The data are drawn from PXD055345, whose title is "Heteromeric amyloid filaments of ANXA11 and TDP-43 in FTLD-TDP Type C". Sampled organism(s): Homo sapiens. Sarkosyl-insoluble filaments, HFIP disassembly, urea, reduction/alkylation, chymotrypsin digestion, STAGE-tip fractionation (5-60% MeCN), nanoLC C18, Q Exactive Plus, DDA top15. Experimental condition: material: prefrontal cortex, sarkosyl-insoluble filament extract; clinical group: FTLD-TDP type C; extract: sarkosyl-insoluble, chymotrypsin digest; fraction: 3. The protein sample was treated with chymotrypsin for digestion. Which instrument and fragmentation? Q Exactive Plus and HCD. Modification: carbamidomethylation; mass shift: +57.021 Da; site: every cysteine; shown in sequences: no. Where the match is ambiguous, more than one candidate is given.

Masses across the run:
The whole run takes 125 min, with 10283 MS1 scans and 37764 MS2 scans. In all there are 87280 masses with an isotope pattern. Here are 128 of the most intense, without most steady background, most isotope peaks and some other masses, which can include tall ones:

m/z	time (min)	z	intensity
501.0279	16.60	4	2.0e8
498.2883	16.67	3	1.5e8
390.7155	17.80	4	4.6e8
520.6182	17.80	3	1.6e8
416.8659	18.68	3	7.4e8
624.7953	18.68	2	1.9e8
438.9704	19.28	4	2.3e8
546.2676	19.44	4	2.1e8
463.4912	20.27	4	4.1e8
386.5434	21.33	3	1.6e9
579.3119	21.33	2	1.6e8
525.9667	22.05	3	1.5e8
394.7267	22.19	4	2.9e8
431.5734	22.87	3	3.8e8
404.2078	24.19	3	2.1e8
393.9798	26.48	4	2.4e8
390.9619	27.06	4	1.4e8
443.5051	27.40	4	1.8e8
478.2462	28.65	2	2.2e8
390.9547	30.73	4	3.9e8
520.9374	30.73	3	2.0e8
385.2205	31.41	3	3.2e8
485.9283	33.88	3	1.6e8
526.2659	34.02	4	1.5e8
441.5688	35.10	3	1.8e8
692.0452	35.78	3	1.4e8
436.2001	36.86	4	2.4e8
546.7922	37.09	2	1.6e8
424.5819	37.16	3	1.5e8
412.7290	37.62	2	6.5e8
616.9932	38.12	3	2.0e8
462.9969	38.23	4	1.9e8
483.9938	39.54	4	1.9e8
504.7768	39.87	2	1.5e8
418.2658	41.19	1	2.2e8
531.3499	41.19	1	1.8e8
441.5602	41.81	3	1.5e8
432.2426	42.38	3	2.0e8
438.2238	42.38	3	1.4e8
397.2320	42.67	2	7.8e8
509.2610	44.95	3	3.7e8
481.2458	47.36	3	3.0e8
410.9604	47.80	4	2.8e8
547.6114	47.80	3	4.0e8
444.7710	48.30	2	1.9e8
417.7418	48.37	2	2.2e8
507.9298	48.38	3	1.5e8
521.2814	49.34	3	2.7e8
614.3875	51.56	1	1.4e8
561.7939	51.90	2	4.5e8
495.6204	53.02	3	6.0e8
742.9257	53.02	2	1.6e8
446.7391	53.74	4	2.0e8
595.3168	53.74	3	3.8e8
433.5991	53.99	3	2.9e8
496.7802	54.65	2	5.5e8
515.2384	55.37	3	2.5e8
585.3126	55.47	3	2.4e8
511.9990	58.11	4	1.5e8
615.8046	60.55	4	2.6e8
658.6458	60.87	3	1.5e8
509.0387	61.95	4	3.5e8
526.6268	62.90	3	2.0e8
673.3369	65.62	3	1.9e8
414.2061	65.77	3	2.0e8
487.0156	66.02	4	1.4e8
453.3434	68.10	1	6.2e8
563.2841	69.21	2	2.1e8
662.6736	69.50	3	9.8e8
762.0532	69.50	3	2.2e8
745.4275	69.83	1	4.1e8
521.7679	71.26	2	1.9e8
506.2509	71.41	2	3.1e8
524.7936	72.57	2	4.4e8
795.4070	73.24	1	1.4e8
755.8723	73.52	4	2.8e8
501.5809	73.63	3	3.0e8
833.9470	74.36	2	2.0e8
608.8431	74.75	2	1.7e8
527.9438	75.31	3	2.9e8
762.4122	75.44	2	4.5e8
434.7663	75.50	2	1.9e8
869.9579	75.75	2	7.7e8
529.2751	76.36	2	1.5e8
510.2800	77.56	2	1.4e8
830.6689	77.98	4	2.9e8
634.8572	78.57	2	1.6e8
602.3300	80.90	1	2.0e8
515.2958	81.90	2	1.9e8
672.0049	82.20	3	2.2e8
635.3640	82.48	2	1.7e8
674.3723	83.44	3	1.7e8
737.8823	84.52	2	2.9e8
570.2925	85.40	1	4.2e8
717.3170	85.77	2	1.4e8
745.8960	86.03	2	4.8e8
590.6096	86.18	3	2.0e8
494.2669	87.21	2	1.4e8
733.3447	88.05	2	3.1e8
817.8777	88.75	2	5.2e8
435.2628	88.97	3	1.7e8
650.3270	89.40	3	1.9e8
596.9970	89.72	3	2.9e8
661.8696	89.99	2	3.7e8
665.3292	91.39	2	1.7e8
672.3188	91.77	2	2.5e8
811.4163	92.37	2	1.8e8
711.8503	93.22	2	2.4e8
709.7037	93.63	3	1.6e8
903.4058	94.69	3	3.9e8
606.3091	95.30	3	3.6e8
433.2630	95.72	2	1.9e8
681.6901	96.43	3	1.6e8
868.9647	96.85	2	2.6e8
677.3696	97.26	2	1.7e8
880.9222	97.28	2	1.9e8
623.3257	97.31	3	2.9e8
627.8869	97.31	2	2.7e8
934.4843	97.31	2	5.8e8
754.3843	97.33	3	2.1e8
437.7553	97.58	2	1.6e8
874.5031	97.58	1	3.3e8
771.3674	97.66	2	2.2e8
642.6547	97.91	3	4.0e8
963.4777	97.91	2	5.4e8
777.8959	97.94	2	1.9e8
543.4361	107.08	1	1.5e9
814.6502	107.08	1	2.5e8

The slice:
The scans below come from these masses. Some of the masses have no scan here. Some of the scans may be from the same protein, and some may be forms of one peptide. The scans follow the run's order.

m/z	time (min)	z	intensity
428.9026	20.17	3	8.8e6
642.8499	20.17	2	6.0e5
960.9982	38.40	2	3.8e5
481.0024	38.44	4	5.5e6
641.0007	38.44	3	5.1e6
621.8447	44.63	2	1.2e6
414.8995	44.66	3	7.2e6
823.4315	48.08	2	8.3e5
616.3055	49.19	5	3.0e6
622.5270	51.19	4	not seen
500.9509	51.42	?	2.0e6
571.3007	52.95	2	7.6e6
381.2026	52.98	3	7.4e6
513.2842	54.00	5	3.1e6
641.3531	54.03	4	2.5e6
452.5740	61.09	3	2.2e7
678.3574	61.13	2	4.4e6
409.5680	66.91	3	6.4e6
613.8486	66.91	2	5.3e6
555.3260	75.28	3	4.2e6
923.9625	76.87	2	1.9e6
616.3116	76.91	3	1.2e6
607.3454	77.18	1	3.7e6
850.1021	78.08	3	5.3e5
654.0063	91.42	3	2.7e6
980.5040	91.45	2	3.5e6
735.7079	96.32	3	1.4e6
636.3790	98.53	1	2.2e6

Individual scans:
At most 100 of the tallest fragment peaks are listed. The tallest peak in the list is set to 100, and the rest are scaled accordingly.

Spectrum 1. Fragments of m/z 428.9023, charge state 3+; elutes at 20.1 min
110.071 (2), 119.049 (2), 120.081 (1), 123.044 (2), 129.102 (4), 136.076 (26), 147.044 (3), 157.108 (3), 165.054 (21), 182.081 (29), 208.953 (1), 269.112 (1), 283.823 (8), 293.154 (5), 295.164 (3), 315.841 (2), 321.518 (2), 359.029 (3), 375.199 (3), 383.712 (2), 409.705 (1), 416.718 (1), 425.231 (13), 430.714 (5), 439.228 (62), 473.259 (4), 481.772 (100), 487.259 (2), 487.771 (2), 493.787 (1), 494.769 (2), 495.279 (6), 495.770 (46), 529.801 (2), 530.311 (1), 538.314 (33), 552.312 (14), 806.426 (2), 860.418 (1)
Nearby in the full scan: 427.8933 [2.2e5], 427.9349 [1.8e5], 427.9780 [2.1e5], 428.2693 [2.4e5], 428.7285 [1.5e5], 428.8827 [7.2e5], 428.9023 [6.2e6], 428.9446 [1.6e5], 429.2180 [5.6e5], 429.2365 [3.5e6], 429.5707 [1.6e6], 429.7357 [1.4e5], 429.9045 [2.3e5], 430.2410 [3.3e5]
Candidate sequences:
  RHGGRQGQIIY: 0.90
Source protein: Gelsolin (GSN, P06396)
Assigned peaks: 182.081 [y1] | 295.164 [y2] | 375.199 [b7++] | 439.228 [b8++] | 495.770 [b9++] | 552.312 [b10++] | 860.418 [b8-NH3] | 430.714 [b8-NH3++] | 487.259 [b9-NH3++] | 110.071 [Imm-H] | 136.076 [Imm-Y]

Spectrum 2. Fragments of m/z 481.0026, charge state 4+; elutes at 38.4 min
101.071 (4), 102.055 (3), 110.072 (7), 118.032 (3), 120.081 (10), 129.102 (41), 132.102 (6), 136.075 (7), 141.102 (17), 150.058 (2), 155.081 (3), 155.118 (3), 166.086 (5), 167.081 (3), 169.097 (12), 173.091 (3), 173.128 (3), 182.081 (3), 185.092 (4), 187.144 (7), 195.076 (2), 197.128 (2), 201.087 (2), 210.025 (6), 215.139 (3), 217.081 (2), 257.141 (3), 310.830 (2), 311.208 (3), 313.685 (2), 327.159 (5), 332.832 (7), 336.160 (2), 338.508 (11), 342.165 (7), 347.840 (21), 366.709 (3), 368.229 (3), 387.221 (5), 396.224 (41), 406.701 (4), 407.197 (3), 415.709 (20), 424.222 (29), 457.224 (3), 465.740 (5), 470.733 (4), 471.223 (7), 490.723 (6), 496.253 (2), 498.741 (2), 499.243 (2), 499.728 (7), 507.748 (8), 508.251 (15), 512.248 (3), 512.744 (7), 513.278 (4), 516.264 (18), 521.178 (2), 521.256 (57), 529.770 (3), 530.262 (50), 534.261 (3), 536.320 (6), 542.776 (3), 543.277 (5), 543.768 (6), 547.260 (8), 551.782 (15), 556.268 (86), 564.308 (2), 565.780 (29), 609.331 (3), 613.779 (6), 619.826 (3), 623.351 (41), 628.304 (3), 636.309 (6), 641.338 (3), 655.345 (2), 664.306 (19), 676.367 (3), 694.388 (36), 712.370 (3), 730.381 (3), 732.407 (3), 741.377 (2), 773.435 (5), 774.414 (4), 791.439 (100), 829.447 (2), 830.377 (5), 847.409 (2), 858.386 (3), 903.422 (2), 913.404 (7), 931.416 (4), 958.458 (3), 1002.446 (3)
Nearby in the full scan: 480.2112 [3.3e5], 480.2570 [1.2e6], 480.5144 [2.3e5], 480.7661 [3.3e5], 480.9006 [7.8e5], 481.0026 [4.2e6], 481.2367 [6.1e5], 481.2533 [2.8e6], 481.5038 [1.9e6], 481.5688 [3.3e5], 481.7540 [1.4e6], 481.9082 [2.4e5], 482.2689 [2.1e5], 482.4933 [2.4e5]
Candidate sequences:
  KGGTSREGGQTAPASTRLF: 0.99
Source protein: Gelsolin (GSN, P06396)
Assigned peaks: 166.086 [y1] | 536.320 [y4] | 623.351 [y5] | 694.388 [y6] | 791.439 [y7] | 396.224 [y7++] | 415.709 [b9++] | 530.262 [b11++] | 565.780 [b12++] | 773.435 [y7-H2O] | 774.414 [y7-NH3] | 387.221 [y7-H2O++] | 169.097 [b2-NH3] | 406.701 [b9-H2O++] | 407.197 [b9-NH3++] | 470.733 [b10-H2O++] | 471.223 [b10-NH3++] | 521.256 [b11-H2O++] | 155.081 [int TA-H2O] | 173.091 [int TA] | 513.278 [int PASTR] | 101.071 [Imm-Q] | 102.055 [Imm-E] | 120.081 [Imm-F]

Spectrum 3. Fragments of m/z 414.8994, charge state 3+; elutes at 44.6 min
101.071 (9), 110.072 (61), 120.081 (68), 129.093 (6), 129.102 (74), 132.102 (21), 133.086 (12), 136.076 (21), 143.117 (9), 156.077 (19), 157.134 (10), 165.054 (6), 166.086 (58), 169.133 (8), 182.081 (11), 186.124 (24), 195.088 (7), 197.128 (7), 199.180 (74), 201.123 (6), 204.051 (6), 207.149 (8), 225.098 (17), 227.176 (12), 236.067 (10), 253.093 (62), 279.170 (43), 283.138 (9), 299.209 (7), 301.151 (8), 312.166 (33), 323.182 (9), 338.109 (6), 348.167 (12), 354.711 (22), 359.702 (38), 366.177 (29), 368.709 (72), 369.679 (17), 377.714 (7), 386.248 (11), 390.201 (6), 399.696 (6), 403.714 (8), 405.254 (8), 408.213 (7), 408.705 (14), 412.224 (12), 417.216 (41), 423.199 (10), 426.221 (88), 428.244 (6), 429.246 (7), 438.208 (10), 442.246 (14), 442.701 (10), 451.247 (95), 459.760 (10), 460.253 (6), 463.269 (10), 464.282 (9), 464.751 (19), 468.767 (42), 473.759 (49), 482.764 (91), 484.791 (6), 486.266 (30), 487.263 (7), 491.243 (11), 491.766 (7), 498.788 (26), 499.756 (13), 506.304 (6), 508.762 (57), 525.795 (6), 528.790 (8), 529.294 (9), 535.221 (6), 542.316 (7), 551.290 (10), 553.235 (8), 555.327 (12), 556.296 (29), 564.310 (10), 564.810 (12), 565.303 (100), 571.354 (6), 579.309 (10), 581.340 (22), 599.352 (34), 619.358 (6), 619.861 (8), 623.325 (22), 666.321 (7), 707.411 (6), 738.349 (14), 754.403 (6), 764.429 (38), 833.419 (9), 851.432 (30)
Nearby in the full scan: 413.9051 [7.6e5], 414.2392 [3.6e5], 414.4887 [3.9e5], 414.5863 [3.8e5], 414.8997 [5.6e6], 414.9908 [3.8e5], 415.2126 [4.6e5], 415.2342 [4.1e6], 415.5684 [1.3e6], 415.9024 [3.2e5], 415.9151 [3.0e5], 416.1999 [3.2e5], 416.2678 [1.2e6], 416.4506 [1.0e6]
Candidate sequences:
  ILDHGKDGKIF: 0.99
Source protein: Gelsolin (GSN, P06396)
Assigned peaks: 166.086 [y1] | 279.170 [y2] | 464.282 [y4] | 579.309 [y5] | 707.411 [y6] | 764.429 [y7] | 451.247 [y8++] | 508.762 [y9++] | 565.303 [y10++] | 227.176 [b2] | 482.764 [b9++] | 442.246 [y8-H2O++] | 499.756 [y9-H2O++] | 556.296 [y10-H2O++] | 473.759 [b9-H2O++] | 199.180 [a2] | 299.209 [int GKI] | 301.151 [int GKD] | 323.182 [int HGK] | 366.177 [int LDH] | 423.199 [int LDHG] | 429.246 [int KDGK] | 438.208 [int DHGK] | 110.072 [Imm-H] | 120.081 [Imm-F]

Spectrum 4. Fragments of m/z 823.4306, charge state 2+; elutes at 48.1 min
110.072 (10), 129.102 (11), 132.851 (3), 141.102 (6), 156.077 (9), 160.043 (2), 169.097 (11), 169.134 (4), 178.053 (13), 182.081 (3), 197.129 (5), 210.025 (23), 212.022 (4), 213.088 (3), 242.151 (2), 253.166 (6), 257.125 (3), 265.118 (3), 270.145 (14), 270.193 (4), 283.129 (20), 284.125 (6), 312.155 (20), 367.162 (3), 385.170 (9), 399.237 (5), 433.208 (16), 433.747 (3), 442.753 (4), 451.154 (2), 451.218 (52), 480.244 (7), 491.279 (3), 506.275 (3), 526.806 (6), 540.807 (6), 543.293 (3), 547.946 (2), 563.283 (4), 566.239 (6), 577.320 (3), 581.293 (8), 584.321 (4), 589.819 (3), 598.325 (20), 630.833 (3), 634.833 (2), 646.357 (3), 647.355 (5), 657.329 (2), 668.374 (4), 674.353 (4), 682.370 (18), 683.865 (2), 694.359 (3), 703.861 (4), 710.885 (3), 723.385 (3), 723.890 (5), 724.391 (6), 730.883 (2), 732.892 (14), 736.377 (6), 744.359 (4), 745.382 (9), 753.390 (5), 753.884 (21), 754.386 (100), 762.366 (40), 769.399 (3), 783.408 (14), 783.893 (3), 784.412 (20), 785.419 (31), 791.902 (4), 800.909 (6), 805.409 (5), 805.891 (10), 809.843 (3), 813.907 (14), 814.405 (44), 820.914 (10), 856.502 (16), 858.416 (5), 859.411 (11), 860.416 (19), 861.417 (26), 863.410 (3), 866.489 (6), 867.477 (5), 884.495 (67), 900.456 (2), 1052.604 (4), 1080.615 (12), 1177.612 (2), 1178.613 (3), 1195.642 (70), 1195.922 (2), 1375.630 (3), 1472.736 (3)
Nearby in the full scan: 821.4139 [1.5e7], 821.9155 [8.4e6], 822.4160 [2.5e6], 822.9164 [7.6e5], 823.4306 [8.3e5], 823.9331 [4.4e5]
Candidate sequences:
  RIEGSNKVPVDPATY: 0.99
Source protein: Gelsolin (GSN, P06396)
Assigned peaks: 182.081 [y1] | 283.129 [y2] | 451.218 [y4] | 566.239 [y5] | 762.366 [y7] | 745.382 [y14++] | 270.193 [b2] | 399.237 [b3] | 543.293 [b5] | 657.329 [b6] | 785.419 [b7] | 884.495 [b8] | 442.753 [b8++] | 491.279 [b9++] | 1080.615 [b10] | 540.807 [b10++] | 1195.642 [b11] | 598.325 [b11++] | 682.370 [b13++] | 732.892 [b14++] | 265.118 [y2-H2O] | 433.208 [y4-H2O] | 744.359 [y7-H2O] | 1472.736 [y14-NH3] | 736.377 [y14-H2O++] | 253.166 [b2-NH3] | 866.489 [b8-H2O] | 867.477 [b8-NH3] | 433.747 [b8-H2O++] | 1178.613 [b11-NH3] | 589.819 [b11-NH3++] | 723.890 [b14-H2O++] | 856.502 [a8] | 141.102 [int PA-CO] | 169.097 [int PA] | 169.134 [int VP-CO] | 197.129 [int VP] | 213.088 [int DP] | 270.145 [int PAT] | 284.125 [int DPA] | 312.155 [int PVD] | 385.170 [int DPAT] | 480.244 [int PVDPA] | 581.293 [int PVDPAT] | 724.391 [b14-H2O++ M+1]

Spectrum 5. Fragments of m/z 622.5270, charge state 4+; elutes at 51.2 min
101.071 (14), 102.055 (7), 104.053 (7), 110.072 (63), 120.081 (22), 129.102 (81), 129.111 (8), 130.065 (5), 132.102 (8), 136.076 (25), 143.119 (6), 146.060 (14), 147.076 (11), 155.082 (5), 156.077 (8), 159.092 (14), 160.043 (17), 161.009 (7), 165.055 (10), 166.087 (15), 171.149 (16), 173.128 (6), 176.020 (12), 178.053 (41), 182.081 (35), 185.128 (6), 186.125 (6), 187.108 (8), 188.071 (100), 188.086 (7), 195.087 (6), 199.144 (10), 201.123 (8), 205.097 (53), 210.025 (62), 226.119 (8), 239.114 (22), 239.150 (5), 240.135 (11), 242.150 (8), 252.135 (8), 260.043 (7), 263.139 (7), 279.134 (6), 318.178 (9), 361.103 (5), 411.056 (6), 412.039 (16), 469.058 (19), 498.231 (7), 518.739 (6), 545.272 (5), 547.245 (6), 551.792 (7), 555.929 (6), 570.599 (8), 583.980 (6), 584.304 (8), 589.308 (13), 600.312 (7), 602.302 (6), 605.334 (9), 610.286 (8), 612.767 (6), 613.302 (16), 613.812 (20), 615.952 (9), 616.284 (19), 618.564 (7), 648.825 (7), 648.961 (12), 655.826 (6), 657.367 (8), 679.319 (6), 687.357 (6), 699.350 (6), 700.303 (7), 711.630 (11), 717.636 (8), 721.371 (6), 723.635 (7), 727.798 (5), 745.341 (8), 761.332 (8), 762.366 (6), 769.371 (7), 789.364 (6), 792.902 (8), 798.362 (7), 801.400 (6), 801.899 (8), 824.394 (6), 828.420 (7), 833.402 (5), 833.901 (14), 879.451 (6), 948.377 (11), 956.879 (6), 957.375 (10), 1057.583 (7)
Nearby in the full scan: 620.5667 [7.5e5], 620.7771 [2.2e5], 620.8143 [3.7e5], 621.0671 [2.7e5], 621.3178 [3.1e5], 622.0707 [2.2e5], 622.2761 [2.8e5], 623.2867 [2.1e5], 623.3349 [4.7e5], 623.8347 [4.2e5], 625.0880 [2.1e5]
Candidate sequences:
  HTSTAMAAQHGMDDDGTGQKQIW via the M+1 peak: 0.90
Source protein: Gelsolin (GSN, P06396)
Assigned peaks: 205.097 [y1] | 318.178 [y2] | 239.114 [b2] | 498.231 [b5] | 700.303 [b7] | 518.739 [b10++] | 547.245 [b11++] | 612.767 [b12++] | 727.798 [b14++] | 956.879 [b19++] | 723.635 [b21+++] | 761.332 [b22+++] | 948.377 [b19-NH3++] | 101.071 [Imm-Q] | 104.053 [Imm-M] | 110.072 [Imm-H] | 159.092 [Imm-W] | 957.375 [b19++ M+1]

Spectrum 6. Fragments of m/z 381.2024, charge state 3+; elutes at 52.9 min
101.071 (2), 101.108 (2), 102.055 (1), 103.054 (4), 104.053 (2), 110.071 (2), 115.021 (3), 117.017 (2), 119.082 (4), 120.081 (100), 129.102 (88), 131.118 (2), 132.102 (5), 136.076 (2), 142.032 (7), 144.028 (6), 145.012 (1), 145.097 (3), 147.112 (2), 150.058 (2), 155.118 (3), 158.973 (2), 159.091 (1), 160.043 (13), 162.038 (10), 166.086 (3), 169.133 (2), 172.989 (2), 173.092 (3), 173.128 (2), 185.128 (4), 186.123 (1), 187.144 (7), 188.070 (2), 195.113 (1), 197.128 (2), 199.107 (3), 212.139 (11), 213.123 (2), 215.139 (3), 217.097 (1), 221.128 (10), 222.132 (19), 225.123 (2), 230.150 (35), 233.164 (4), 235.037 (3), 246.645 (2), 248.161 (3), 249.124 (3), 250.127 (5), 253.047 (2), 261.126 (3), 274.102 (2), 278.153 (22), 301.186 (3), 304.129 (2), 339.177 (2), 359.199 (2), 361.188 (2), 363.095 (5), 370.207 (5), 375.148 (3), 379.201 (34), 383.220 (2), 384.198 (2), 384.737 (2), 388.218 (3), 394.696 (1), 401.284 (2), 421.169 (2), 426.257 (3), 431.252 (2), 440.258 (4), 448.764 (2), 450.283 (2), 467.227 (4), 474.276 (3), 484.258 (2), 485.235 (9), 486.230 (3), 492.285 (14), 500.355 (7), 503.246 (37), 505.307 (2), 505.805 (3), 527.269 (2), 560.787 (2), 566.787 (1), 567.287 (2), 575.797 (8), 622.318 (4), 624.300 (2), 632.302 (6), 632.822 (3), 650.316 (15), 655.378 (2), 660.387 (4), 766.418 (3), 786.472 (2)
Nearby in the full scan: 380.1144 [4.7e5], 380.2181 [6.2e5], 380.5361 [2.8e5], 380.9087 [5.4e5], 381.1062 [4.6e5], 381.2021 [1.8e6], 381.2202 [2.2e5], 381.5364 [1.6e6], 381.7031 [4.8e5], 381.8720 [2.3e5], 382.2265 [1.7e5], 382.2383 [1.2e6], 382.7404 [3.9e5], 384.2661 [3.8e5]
Candidate sequences:
  KTASDFITKM: 0.99
Source protein: Gelsolin (GSN, P06396)
Assigned peaks: 150.058 [y1] | 278.153 [y2] | 379.201 [y3] | 492.285 [y4] | 246.645 [y4++] | 230.150 [b2] | 301.186 [b3] | 388.218 [b4] | 503.246 [b5] | 650.316 [b6] | 261.126 [y2-NH3] | 361.188 [y3-H2O] | 474.276 [y4-H2O] | 212.139 [b2-H2O] | 213.123 [b2-NH3] | 370.207 [b4-H2O] | 485.235 [b5-H2O] | 632.302 [b6-H2O] | 101.108 [a1] | 622.318 [a6] | 145.097 [int TA-CO] | 173.092 [int TA] | 187.144 [int IT-CO] | 197.128 [int IT-H2O] | 215.139 [int IT] | 274.102 [int ASD] | 375.148 [int TASD] | 421.169 [int ASDF] | 104.053 [Imm-M] | 120.081 [Imm-F]

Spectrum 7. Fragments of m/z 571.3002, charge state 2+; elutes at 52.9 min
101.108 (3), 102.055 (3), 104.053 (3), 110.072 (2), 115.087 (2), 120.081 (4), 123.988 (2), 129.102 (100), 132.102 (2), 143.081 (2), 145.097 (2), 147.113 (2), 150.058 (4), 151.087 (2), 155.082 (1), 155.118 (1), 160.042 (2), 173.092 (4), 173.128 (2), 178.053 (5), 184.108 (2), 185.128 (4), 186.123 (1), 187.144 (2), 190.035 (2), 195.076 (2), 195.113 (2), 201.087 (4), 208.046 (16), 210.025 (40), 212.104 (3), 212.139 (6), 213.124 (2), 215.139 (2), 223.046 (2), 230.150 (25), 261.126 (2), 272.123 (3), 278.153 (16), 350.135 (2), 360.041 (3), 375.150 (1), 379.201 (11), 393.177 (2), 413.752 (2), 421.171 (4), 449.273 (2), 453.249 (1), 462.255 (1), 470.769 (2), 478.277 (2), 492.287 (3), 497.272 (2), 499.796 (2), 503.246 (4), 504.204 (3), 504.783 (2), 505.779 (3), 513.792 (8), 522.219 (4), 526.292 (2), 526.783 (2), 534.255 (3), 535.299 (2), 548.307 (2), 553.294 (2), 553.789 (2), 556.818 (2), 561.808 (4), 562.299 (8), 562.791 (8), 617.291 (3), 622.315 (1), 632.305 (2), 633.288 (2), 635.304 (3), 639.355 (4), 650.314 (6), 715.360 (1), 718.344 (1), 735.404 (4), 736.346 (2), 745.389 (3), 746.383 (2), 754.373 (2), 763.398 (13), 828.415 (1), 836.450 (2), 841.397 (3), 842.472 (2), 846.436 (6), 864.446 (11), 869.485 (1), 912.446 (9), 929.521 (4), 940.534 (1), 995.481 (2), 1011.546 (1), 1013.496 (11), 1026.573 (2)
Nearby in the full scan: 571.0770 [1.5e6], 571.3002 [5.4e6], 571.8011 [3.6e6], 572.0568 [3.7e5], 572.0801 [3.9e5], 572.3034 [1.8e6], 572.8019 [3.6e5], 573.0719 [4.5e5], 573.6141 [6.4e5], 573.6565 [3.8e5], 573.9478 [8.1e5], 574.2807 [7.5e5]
Same neutral mass as scan 6, in a different charge state and at about the same time. Shared peaks include that scan's b2, b5, b6, y1, y2, y3 and y4.
Candidate sequences:
  KTASDFITKM: 0.99
Source protein: Gelsolin (GSN, P06396)
Assigned peaks: 150.058 [y1] | 278.153 [y2] | 379.201 [y3] | 492.287 [y4] | 639.355 [y5] | 754.373 [y6] | 912.446 [y8] | 1013.496 [y9] | 230.150 [b2] | 503.246 [b5] | 650.314 [b6] | 763.398 [b7] | 864.446 [b8] | 261.126 [y2-NH3] | 995.481 [y9-H2O] | 212.139 [b2-H2O] | 213.124 [b2-NH3] | 632.305 [b6-H2O] | 633.288 [b6-NH3] | 745.389 [b7-H2O] | 846.436 [b8-H2O] | 101.108 [a1] | 622.315 [a6] | 735.404 [a7] | 836.450 [a8] | 562.299 [precursor-H2O++] | 562.791 [precursor-NH3++] | 350.135 [int SDF] | 375.150 [int TASD] | 421.171 [int ASDF] | 104.053 [Imm-M] | 120.081 [Imm-F]

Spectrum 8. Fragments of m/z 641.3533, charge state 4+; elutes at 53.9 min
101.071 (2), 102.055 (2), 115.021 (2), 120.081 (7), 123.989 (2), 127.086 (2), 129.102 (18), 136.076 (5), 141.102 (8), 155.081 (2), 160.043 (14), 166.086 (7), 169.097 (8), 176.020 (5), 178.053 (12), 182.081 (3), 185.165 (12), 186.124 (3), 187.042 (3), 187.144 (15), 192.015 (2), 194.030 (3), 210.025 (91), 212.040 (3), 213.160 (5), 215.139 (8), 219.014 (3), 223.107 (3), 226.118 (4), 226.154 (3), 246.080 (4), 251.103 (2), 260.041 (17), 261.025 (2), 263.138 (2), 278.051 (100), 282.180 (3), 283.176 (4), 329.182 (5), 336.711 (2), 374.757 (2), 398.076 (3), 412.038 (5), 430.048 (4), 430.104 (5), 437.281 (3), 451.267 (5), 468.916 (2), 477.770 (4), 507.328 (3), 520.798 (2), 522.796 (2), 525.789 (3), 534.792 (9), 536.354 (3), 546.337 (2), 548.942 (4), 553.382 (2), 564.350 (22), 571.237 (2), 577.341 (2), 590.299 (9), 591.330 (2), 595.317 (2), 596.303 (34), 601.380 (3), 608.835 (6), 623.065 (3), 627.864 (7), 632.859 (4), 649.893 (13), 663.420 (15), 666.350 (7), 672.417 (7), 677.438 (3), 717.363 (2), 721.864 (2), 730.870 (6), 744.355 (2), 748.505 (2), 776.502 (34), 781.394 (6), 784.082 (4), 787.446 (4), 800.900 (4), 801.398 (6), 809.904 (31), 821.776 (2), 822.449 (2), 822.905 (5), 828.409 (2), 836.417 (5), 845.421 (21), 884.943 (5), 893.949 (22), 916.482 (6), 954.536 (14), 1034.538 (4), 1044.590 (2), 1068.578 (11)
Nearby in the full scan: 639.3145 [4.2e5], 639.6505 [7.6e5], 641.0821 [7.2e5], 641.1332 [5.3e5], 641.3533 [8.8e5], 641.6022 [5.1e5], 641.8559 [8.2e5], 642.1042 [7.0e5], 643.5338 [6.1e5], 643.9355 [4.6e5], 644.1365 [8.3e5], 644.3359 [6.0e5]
Candidate sequences:
  VLGPKPALPAGTEDTAKEDAANRKL: 0.99
Source protein: Gelsolin (GSN, P06396)
Assigned peaks: 601.380 [y5] | 672.417 [y6] | 336.711 [y6++] | 787.446 [y7] | 916.482 [y8] | 522.796 [y9++] | 608.835 [y11++] | 666.350 [y12++] | 730.870 [y13++] | 781.394 [y14++] | 809.904 [y15++] | 845.421 [y16++] | 893.949 [y17++] | 596.303 [y17+++] | 1034.538 [y20++] | 784.082 [y23+++] | 821.776 [y24+++] | 213.160 [b2] | 663.420 [b7] | 776.502 [b8] | 437.281 [b9++] | 721.864 [y13-H2O++] | 800.900 [y15-H2O++] | 801.398 [y15-NH3++] | 836.417 [y16-H2O++] | 884.943 [y17-H2O++] | 185.165 [a2] | 748.505 [a8] | 226.118 [int PAG] | 282.180 [int PAL] | 283.176 [int GPK] | 329.182 [int AKE] | 507.328 [int PKPAL] | 571.237 [int PAGTED] | 102.055 [Imm-E]

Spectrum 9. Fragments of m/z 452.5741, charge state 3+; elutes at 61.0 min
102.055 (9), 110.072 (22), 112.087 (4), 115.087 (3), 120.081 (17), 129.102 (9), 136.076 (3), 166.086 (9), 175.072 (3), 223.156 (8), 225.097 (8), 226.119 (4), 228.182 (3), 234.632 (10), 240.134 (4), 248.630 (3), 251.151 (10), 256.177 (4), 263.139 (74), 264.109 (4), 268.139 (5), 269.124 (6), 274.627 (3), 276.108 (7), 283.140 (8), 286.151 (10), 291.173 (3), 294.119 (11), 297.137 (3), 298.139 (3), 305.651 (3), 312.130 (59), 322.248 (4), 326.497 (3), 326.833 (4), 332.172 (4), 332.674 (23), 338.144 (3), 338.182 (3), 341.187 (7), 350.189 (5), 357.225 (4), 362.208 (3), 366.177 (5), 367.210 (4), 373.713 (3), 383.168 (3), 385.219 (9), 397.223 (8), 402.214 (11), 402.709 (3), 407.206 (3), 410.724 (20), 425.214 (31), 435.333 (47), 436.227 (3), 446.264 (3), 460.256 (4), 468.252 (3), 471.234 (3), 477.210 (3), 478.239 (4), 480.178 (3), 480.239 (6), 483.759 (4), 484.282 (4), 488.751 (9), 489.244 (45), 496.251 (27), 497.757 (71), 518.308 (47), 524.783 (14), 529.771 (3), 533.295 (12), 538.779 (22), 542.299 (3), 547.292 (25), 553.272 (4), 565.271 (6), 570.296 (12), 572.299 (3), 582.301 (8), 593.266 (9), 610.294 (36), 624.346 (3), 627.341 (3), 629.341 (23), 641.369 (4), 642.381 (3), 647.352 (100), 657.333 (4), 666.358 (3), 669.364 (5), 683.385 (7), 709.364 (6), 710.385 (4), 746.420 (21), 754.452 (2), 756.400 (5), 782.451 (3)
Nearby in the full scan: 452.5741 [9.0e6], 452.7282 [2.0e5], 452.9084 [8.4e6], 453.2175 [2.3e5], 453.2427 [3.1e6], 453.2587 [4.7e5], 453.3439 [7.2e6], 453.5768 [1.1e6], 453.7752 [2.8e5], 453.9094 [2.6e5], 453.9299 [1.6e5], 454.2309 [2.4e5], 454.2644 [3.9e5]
Candidate sequences:
  SSHIANVERVPF: 0.99
Source protein: Gelsolin (GSN, P06396)
Assigned peaks: 166.086 [y1] | 263.139 [y2] | 362.208 [y3] | 518.308 [y4] | 647.352 [y5] | 746.420 [y6] | 373.713 [y6++] | 175.072 [b2] | 312.130 [b3] | 425.214 [b4] | 496.251 [b5] | 248.630 [b5++] | 610.294 [b6] | 305.651 [b6++] | 709.364 [b7] | 497.757 [b9++] | 547.292 [b10++] | 629.341 [y5-H2O] | 294.119 [b3-H2O] | 407.206 [b4-H2O] | 478.239 [b5-H2O] | 593.266 [b6-NH3] | 297.137 [b6-NH3++] | 488.751 [b9-H2O++] | 489.244 [b9-NH3++] | 538.779 [b10-NH3++] | 397.223 [a4] | 582.301 [a6] | 223.156 [int HI-CO] | 225.097 [int SH] | 228.182 [int RV-CO] | 251.151 [int HI] | 256.177 [int RV] | 268.139 [int ER-H2O] | 286.151 [int ER] | 338.182 [int SHI] | 367.210 [int VER-H2O] | 385.219 [int VER] | 436.227 [int HIAN] | 102.055 [Imm-E] | 110.072 [Imm-H] | 112.087 [Imm-R-NH3] | 120.081 [Imm-F]

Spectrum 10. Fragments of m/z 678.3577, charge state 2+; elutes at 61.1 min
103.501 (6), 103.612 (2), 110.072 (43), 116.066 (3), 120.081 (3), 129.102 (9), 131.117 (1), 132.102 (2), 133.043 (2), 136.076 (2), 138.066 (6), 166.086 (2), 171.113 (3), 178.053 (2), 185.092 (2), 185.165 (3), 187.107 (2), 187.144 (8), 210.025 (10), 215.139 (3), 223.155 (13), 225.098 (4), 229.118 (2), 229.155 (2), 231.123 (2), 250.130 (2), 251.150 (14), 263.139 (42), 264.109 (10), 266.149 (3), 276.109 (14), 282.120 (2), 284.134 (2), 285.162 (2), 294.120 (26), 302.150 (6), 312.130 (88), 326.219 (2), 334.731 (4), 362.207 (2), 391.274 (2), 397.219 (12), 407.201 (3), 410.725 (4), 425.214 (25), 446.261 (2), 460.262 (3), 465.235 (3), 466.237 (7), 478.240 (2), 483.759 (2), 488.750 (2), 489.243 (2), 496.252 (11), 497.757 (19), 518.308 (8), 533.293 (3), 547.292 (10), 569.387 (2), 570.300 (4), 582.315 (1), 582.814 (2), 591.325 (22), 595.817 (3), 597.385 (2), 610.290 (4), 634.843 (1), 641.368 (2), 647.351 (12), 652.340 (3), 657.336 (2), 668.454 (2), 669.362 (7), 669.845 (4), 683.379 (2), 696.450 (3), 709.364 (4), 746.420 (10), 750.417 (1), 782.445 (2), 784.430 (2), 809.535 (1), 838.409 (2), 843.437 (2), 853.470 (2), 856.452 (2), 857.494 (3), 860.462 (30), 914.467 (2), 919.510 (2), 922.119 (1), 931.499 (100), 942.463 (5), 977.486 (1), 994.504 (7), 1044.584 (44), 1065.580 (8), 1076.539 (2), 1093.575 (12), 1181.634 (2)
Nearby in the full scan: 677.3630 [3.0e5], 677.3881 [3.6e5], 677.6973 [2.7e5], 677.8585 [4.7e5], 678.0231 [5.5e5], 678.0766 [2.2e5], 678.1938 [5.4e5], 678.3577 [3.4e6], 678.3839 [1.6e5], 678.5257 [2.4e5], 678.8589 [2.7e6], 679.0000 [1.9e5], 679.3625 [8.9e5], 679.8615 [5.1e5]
The same neutral mass as scan 9, in a different charge state and at about the same time. The peaks in common include that scan's b9++, b10++, y1, y2, y3, y4, y5 and y6.
Candidate sequences:
  SSHIANVERVPF: 0.99
Source protein: Gelsolin (GSN, P06396)
Assigned peaks: 166.086 [y1] | 263.139 [y2] | 362.207 [y3] | 518.308 [y4] | 647.351 [y5] | 746.420 [y6] | 860.462 [y7] | 931.499 [y8] | 1044.584 [y9] | 1181.634 [y10] | 591.325 [y10++] | 634.843 [y11++] | 312.130 [b3] | 425.214 [b4] | 496.252 [b5] | 610.290 [b6] | 709.364 [b7] | 838.409 [b8] | 994.504 [b9] | 497.757 [b9++] | 1093.575 [b10] | 547.292 [b10++] | 595.817 [b11++] | 843.437 [y7-NH3] | 914.467 [y8-NH3] | 582.315 [y10-H2O++] | 582.814 [y10-NH3++] | 294.120 [b3-H2O] | 407.201 [b4-H2O] | 478.240 [b5-H2O] | 977.486 [b9-NH3] | 488.750 [b9-H2O++] | 489.243 [b9-NH3++] | 1076.539 [b10-NH3] | 284.134 [a3] | 397.219 [a4] | 1065.580 [a10] | 669.845 [precursor-NH3++] | 223.155 [int HI-CO] | 225.098 [int SH] | 229.118 [int VE] | 251.150 [int HI] | 110.072 [Imm-H] | 120.081 [Imm-F]

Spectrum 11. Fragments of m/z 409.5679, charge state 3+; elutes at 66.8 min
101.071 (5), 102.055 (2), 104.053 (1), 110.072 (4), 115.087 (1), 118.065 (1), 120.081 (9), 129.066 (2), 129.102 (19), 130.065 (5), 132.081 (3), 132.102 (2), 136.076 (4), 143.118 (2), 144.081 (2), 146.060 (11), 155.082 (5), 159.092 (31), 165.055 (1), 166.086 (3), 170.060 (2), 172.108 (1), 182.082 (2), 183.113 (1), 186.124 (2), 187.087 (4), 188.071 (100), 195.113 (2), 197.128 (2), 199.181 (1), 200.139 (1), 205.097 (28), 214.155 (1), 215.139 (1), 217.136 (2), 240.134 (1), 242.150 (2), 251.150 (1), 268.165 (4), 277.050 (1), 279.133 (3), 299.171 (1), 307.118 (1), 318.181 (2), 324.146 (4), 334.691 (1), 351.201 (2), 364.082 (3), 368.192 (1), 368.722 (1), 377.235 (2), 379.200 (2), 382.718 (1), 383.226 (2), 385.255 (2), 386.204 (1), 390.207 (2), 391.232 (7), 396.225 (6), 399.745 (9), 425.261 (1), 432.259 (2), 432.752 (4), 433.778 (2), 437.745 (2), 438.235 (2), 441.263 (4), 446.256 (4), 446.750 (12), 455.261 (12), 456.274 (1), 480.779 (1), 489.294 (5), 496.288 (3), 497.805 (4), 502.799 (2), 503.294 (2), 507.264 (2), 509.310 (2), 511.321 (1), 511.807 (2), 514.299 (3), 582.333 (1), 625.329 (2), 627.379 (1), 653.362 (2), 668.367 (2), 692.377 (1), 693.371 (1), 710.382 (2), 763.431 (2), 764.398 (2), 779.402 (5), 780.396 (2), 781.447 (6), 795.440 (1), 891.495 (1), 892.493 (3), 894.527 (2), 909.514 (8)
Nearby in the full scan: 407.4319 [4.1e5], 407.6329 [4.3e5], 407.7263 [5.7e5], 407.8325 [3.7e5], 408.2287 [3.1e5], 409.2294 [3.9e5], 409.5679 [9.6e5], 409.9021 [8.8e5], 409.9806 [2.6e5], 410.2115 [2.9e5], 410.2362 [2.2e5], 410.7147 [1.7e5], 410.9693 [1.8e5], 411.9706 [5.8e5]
Candidate sequences:
  KAGKEPGLQIW: 0.99
Source protein: Gelsolin (GSN, P06396)
Assigned peaks: 205.097 [y1] | 318.181 [y2] | 200.139 [b2] | 385.255 [b4] | 514.299 [b5] | 668.367 [b7] | 334.691 [b7++] | 391.232 [b8++] | 909.514 [b9] | 455.261 [b9++] | 511.807 [b10++] | 187.087 [y1-H2O] | 183.113 [b2-NH3] | 240.134 [b3-NH3] | 120.081 [b3-H2O++] | 496.288 [b5-H2O] | 382.718 [b8-NH3++] | 892.493 [b9-NH3] | 446.256 [b9-H2O++] | 446.750 [b9-NH3++] | 502.799 [b10-H2O++] | 503.294 [b10-NH3++] | 268.165 [int PGL] | 299.171 [int GLQ] | 386.204 [int AGKE] | 396.225 [int PGLQ] | 509.310 [int PGLQI] | 101.071 [Imm-Q] | 102.055 [Imm-E] | 159.092 [Imm-W]

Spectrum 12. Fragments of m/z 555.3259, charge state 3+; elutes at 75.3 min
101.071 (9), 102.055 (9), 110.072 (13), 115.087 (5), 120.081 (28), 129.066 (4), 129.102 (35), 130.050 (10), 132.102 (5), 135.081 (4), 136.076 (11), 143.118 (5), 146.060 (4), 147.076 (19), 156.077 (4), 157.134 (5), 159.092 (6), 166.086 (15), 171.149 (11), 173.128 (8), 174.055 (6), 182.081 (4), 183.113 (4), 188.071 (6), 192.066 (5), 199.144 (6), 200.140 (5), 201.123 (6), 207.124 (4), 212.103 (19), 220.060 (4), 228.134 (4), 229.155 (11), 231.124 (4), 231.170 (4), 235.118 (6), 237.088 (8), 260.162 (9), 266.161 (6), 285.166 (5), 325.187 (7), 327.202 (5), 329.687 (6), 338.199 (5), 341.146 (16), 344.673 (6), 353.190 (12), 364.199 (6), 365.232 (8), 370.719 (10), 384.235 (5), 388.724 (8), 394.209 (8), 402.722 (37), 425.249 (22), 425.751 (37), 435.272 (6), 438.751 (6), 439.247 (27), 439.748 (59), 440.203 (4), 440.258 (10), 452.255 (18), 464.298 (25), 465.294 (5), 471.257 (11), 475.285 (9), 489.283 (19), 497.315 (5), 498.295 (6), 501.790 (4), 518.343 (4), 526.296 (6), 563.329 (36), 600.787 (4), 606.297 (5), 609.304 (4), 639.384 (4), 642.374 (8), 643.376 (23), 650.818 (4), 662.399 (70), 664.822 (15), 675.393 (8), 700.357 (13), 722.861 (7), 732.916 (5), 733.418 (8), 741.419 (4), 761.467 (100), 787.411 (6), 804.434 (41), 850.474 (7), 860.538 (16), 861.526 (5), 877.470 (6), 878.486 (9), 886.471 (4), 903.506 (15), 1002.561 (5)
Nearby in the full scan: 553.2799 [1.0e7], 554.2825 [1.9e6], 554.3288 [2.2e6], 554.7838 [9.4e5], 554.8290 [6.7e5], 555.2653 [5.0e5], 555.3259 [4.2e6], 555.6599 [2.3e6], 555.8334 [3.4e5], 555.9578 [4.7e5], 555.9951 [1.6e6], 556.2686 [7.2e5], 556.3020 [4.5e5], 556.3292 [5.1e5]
Candidate sequences:
  KHVVPNEVVVQRLF: 0.99
Source protein: Gelsolin (GSN, P06396)
Assigned peaks: 166.086 [y1] | 435.272 [y3] | 563.329 [y4] | 662.399 [y5] | 761.467 [y6] | 860.538 [y7] | 266.161 [b2] | 365.232 [b3] | 464.298 [b4] | 675.393 [b6] | 338.199 [b6++] | 804.434 [b7] | 402.722 [b7++] | 903.506 [b8] | 452.255 [b8++] | 1002.561 [b9] | 501.790 [b9++] | 329.687 [b6-NH3++] | 787.411 [b7-NH3] | 394.209 [b7-NH3++] | 886.471 [b8-NH3] | 171.149 [int VV-CO] | 199.144 [int VV] | 200.140 [int VQ-CO] | 212.103 [int PN] | 228.134 [int VQ] | 285.166 [int QR] | 327.202 [int VVQ] | 341.146 [int PNE] | 384.235 [int VQR] | 101.071 [Imm-Q] | 102.055 [Imm-E] | 110.072 [Imm-H] | 120.081 [Imm-F]

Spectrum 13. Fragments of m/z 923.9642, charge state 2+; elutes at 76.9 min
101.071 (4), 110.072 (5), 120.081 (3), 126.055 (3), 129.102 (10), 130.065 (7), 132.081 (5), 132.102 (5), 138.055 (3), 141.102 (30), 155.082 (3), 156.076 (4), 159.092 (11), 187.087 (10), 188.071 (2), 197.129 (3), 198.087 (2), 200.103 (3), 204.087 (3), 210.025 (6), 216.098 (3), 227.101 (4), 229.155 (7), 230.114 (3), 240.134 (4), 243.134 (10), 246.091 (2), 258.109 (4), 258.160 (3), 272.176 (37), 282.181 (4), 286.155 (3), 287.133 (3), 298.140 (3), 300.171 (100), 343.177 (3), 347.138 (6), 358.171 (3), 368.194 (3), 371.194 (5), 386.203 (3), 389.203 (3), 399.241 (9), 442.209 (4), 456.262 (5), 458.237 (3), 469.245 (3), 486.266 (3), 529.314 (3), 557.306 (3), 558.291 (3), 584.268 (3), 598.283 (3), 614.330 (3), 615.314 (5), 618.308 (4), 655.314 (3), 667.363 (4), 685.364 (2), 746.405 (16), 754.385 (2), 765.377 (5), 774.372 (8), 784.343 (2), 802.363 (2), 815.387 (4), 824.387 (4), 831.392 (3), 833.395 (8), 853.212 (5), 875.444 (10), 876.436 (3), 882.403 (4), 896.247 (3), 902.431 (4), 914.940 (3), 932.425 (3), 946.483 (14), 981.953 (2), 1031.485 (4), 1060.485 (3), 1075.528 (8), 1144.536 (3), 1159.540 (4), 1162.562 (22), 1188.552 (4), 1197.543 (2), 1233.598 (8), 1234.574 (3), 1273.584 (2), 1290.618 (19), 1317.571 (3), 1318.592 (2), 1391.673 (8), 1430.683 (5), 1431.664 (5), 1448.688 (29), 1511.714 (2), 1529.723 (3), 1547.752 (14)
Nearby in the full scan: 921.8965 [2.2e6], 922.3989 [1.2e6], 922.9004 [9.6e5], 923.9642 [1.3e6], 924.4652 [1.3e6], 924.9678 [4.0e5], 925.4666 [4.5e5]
Candidate sequences:
  LWVGTGASEAEKTGAQEL: 0.99
Source protein: Gelsolin (GSN, P06396)
Assigned peaks: 132.102 [y1] | 389.203 [y3] | 618.308 [y6] | 746.405 [y7] | 875.444 [y8] | 946.483 [y9] | 1075.528 [y10] | 1162.562 [y11] | 1233.598 [y12] | 1290.618 [y13] | 1391.673 [y14] | 1448.688 [y15] | 1547.752 [y16] | 774.372 [y16++] | 300.171 [b2] | 399.241 [b3] | 456.262 [b4] | 557.306 [b5] | 614.330 [b6] | 685.364 [b7] | 615.314 [b12++] | 243.134 [y2-H2O] | 371.194 [y3-H2O] | 1144.536 [y11-H2O] | 1273.584 [y13-NH3] | 1430.683 [y15-H2O] | 1431.664 [y15-NH3] | 765.377 [y16-H2O++] | 667.363 [b7-H2O] | 754.385 [b8-H2O] | 272.176 [a2] | 529.314 [a5] | 198.087 [int GTG-H2O] | 200.103 [int AQ] | 216.098 [int GTG] | 230.114 [int TGA] | 258.109 [int QE] | 258.160 [int WV-CO] | 286.155 [int WV] | 287.133 [int GTGA] | 343.177 [int WVG] | 358.171 [int TGAQ] | 101.071 [Imm-Q] | 159.092 [Imm-W]

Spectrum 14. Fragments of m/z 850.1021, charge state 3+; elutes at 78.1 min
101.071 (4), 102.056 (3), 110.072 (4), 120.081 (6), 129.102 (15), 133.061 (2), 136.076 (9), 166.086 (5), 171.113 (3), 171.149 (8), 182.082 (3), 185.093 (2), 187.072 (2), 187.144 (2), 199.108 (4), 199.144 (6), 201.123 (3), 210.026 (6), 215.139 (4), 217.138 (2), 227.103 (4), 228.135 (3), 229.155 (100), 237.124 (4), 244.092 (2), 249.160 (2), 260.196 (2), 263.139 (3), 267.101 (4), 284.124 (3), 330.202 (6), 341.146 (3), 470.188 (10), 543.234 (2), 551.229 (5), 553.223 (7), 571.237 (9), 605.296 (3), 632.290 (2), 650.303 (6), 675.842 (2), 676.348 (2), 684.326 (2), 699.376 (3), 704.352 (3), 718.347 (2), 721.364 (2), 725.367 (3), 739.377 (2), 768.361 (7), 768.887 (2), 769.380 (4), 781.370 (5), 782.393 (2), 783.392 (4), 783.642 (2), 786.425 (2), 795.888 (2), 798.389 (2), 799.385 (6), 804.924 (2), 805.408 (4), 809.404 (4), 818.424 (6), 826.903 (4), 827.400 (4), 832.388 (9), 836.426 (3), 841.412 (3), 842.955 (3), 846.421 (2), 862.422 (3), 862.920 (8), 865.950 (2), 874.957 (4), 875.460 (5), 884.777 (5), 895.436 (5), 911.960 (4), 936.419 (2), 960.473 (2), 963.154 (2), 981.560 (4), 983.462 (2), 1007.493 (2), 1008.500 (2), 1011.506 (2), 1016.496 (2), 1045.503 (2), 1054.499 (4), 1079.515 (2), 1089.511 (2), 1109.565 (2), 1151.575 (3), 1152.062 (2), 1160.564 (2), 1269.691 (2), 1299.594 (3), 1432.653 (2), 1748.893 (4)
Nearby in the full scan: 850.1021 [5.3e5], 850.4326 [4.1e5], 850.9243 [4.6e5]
Candidate sequences:
  ITKM(ox)DYPKQTQVSVLPEGGETPL via the M+1 peak: 0.90
Source protein: Gelsolin (GSN, P06396)
Assigned peaks: 229.155 [y2] | 330.202 [y3] | 799.385 [y8] | 215.139 [b2] | 605.296 [b5] | 768.361 [b6] | 675.842 [b11++] | 725.367 [b12++] | 768.887 [b13++] | 818.424 [b14++] | 874.957 [b15++] | 1109.565 [b20++] | 684.326 [y7-H2O] | 781.370 [y8-H2O] | 237.124 [b4-NH3++] | 865.950 [b15-H2O++] | 1151.575 [b21-NH3++] | 187.144 [a2] | 244.092 [int EGG] | 284.124 [int PEG] | 341.146 [int PEGG] | 470.188 [int PEGGE] | 571.237 [int PEGGET] | 101.071 [Imm-Q] | 102.056 [Imm-E] | 136.076 [Imm-Y] | 676.348 [b11++ M+1] | 875.460 [b15++ M+1]

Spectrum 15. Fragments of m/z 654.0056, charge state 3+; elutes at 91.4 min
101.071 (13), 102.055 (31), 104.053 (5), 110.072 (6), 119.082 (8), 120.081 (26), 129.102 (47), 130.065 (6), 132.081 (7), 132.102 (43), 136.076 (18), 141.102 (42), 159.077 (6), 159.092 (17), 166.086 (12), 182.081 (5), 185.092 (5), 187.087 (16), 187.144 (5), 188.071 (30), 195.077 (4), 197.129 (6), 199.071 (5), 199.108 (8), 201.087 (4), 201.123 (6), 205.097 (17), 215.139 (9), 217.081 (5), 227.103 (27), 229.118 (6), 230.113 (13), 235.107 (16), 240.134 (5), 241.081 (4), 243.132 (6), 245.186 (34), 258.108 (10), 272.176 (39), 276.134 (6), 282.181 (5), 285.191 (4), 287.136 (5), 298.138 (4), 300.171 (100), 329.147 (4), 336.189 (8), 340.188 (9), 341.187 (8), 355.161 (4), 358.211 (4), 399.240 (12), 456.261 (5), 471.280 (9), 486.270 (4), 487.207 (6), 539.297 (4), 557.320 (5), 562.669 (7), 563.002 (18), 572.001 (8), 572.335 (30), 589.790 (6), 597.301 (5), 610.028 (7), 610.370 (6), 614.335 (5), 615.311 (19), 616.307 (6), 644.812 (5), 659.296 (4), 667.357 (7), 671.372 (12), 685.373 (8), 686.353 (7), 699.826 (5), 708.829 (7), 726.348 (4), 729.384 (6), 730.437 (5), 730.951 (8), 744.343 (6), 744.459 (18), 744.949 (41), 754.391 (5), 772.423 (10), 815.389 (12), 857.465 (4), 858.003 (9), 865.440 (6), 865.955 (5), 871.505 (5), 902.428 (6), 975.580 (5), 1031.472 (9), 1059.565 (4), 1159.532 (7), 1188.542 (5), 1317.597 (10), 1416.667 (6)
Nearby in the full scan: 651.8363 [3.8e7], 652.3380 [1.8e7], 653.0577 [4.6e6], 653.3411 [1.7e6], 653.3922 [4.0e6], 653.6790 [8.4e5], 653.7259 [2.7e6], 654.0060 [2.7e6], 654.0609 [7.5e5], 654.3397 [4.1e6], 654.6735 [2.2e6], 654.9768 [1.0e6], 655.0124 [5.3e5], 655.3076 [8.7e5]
Relative to scan 13, this peptide measures about 113.08 Da heavier. The peaks in common include scan 13's b2, b3, b4, b6, b7, b12++ and y1. Moved by the same mass: that scan's y9 to 1059.565 (y10 here).
Candidate sequences:
  LWVGTGASEAEKTGAQELL: 0.99
Source protein: Gelsolin (GSN, P06396)
Assigned peaks: 132.102 [y1] | 245.186 [y2] | 1059.565 [y10] | 300.171 [b2] | 399.240 [b3] | 456.261 [b4] | 614.335 [b6] | 685.373 [b7] | 615.311 [b12++] | 539.297 [b5-H2O] | 667.357 [b7-H2O] | 754.391 [b8-H2O] | 272.176 [a2] | 230.113 [int TGA] | 287.136 [int GTGA] | 329.147 [int AQE] | 358.211 [int KTGA] | 101.071 [Imm-Q] | 102.055 [Imm-E] | 159.092 [Imm-W]

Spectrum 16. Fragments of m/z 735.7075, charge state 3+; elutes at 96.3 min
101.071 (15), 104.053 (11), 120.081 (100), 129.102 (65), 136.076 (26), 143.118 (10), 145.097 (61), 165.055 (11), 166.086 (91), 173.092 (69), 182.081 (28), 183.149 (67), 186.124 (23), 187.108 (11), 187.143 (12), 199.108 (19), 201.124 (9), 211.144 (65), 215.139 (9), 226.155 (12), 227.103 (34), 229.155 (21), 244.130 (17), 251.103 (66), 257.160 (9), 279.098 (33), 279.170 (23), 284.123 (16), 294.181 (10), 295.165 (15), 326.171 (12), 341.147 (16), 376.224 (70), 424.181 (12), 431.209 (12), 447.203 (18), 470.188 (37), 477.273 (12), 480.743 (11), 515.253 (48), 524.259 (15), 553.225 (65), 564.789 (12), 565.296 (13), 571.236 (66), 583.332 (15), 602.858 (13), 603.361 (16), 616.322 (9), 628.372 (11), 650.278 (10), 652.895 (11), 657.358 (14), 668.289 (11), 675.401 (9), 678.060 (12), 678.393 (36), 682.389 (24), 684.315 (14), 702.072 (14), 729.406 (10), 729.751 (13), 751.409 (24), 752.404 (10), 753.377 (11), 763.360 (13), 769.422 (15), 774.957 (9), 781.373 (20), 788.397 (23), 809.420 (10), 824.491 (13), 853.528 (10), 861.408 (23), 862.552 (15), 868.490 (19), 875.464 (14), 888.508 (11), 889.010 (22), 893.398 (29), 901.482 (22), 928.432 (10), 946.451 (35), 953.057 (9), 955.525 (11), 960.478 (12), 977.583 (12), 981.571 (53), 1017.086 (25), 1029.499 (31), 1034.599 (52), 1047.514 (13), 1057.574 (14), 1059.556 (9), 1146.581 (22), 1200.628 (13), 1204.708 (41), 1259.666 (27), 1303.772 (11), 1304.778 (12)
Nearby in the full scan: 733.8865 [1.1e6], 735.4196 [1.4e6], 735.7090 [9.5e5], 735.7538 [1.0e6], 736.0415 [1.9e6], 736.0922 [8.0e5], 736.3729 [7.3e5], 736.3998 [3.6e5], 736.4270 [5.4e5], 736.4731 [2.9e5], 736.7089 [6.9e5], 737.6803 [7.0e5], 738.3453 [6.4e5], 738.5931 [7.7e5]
Candidate sequences:
  DYPKQTQVSVLPEGGETPLF: 0.99
Source protein: Gelsolin (GSN, P06396)
Assigned peaks: 166.086 [y1] | 279.170 [y2] | 376.224 [y3] | 477.273 [y4] | 946.451 [y9] | 279.098 [b2] | 861.408 [b7] | 431.209 [b7++] | 960.478 [b8] | 480.743 [b8++] | 1047.514 [b9] | 524.259 [b9++] | 1146.581 [b10] | 1259.666 [b11] | 928.432 [y9-H2O] | 1029.499 [b9-H2O] | 515.253 [b9-H2O++] | 564.789 [b10-H2O++] | 251.103 [a2] | 284.123 [int PEG] | 341.147 [int PEGG] | 470.188 [int PEGGE] | 571.236 [int PEGGET] | 682.389 [int PKQTQV] | 101.071 [Imm-Q] | 120.081 [Imm-F] | 136.076 [Imm-Y]

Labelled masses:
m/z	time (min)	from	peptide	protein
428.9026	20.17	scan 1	RHGGRQGQIIY	GSN
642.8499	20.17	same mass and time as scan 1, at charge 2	RHGGRQGQIIY	GSN
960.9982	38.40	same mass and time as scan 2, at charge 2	KGGTSREGGQTAPASTRLF	GSN
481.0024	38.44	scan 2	KGGTSREGGQTAPASTRLF	GSN
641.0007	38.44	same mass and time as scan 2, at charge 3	KGGTSREGGQTAPASTRLF	GSN
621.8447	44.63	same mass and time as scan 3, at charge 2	ILDHGKDGKIF	GSN
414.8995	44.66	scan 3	ILDHGKDGKIF	GSN
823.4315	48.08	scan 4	RIEGSNKVPVDPATY	GSN
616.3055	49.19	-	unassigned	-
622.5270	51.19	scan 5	HTSTAMAAQHGMDDDGTGQKQIW via the M+1 peak	GSN
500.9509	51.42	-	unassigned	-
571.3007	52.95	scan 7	KTASDFITKM	GSN
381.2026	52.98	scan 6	KTASDFITKM	GSN
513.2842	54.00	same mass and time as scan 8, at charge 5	VLGPKPALPAGTEDTAKEDAANRKL	GSN
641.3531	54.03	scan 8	VLGPKPALPAGTEDTAKEDAANRKL	GSN
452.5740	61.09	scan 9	SSHIANVERVPF	GSN
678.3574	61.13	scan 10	SSHIANVERVPF	GSN
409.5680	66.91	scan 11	KAGKEPGLQIW	GSN
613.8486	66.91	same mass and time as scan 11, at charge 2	KAGKEPGLQIW	GSN
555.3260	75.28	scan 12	KHVVPNEVVVQRLF	GSN
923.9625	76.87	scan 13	LWVGTGASEAEKTGAQEL	GSN
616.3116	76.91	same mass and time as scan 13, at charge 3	LWVGTGASEAEKTGAQEL	GSN
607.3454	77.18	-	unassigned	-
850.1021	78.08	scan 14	ITKM(ox)DYPKQTQVSVLPEGGETPL via the M+1 peak	GSN
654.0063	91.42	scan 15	LWVGTGASEAEKTGAQELL	GSN
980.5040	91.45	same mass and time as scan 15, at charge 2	LWVGTGASEAEKTGAQELL	GSN
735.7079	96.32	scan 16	DYPKQTQVSVLPEGGETPLF	GSN
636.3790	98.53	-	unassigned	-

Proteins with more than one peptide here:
- Scans 1, 2, 3, 4, 5, 6, 7, 8, 9, 10, 11, 12, 13, 14, 15 and 16: 14 peptides of Gelsolin (GSN, P06396). These scans cover residues 61-71, 177-190, 273-297, 333-343, 360-389, 411-422, 428-465, 481-491, 548-566 and 604-622 of its 782 residues.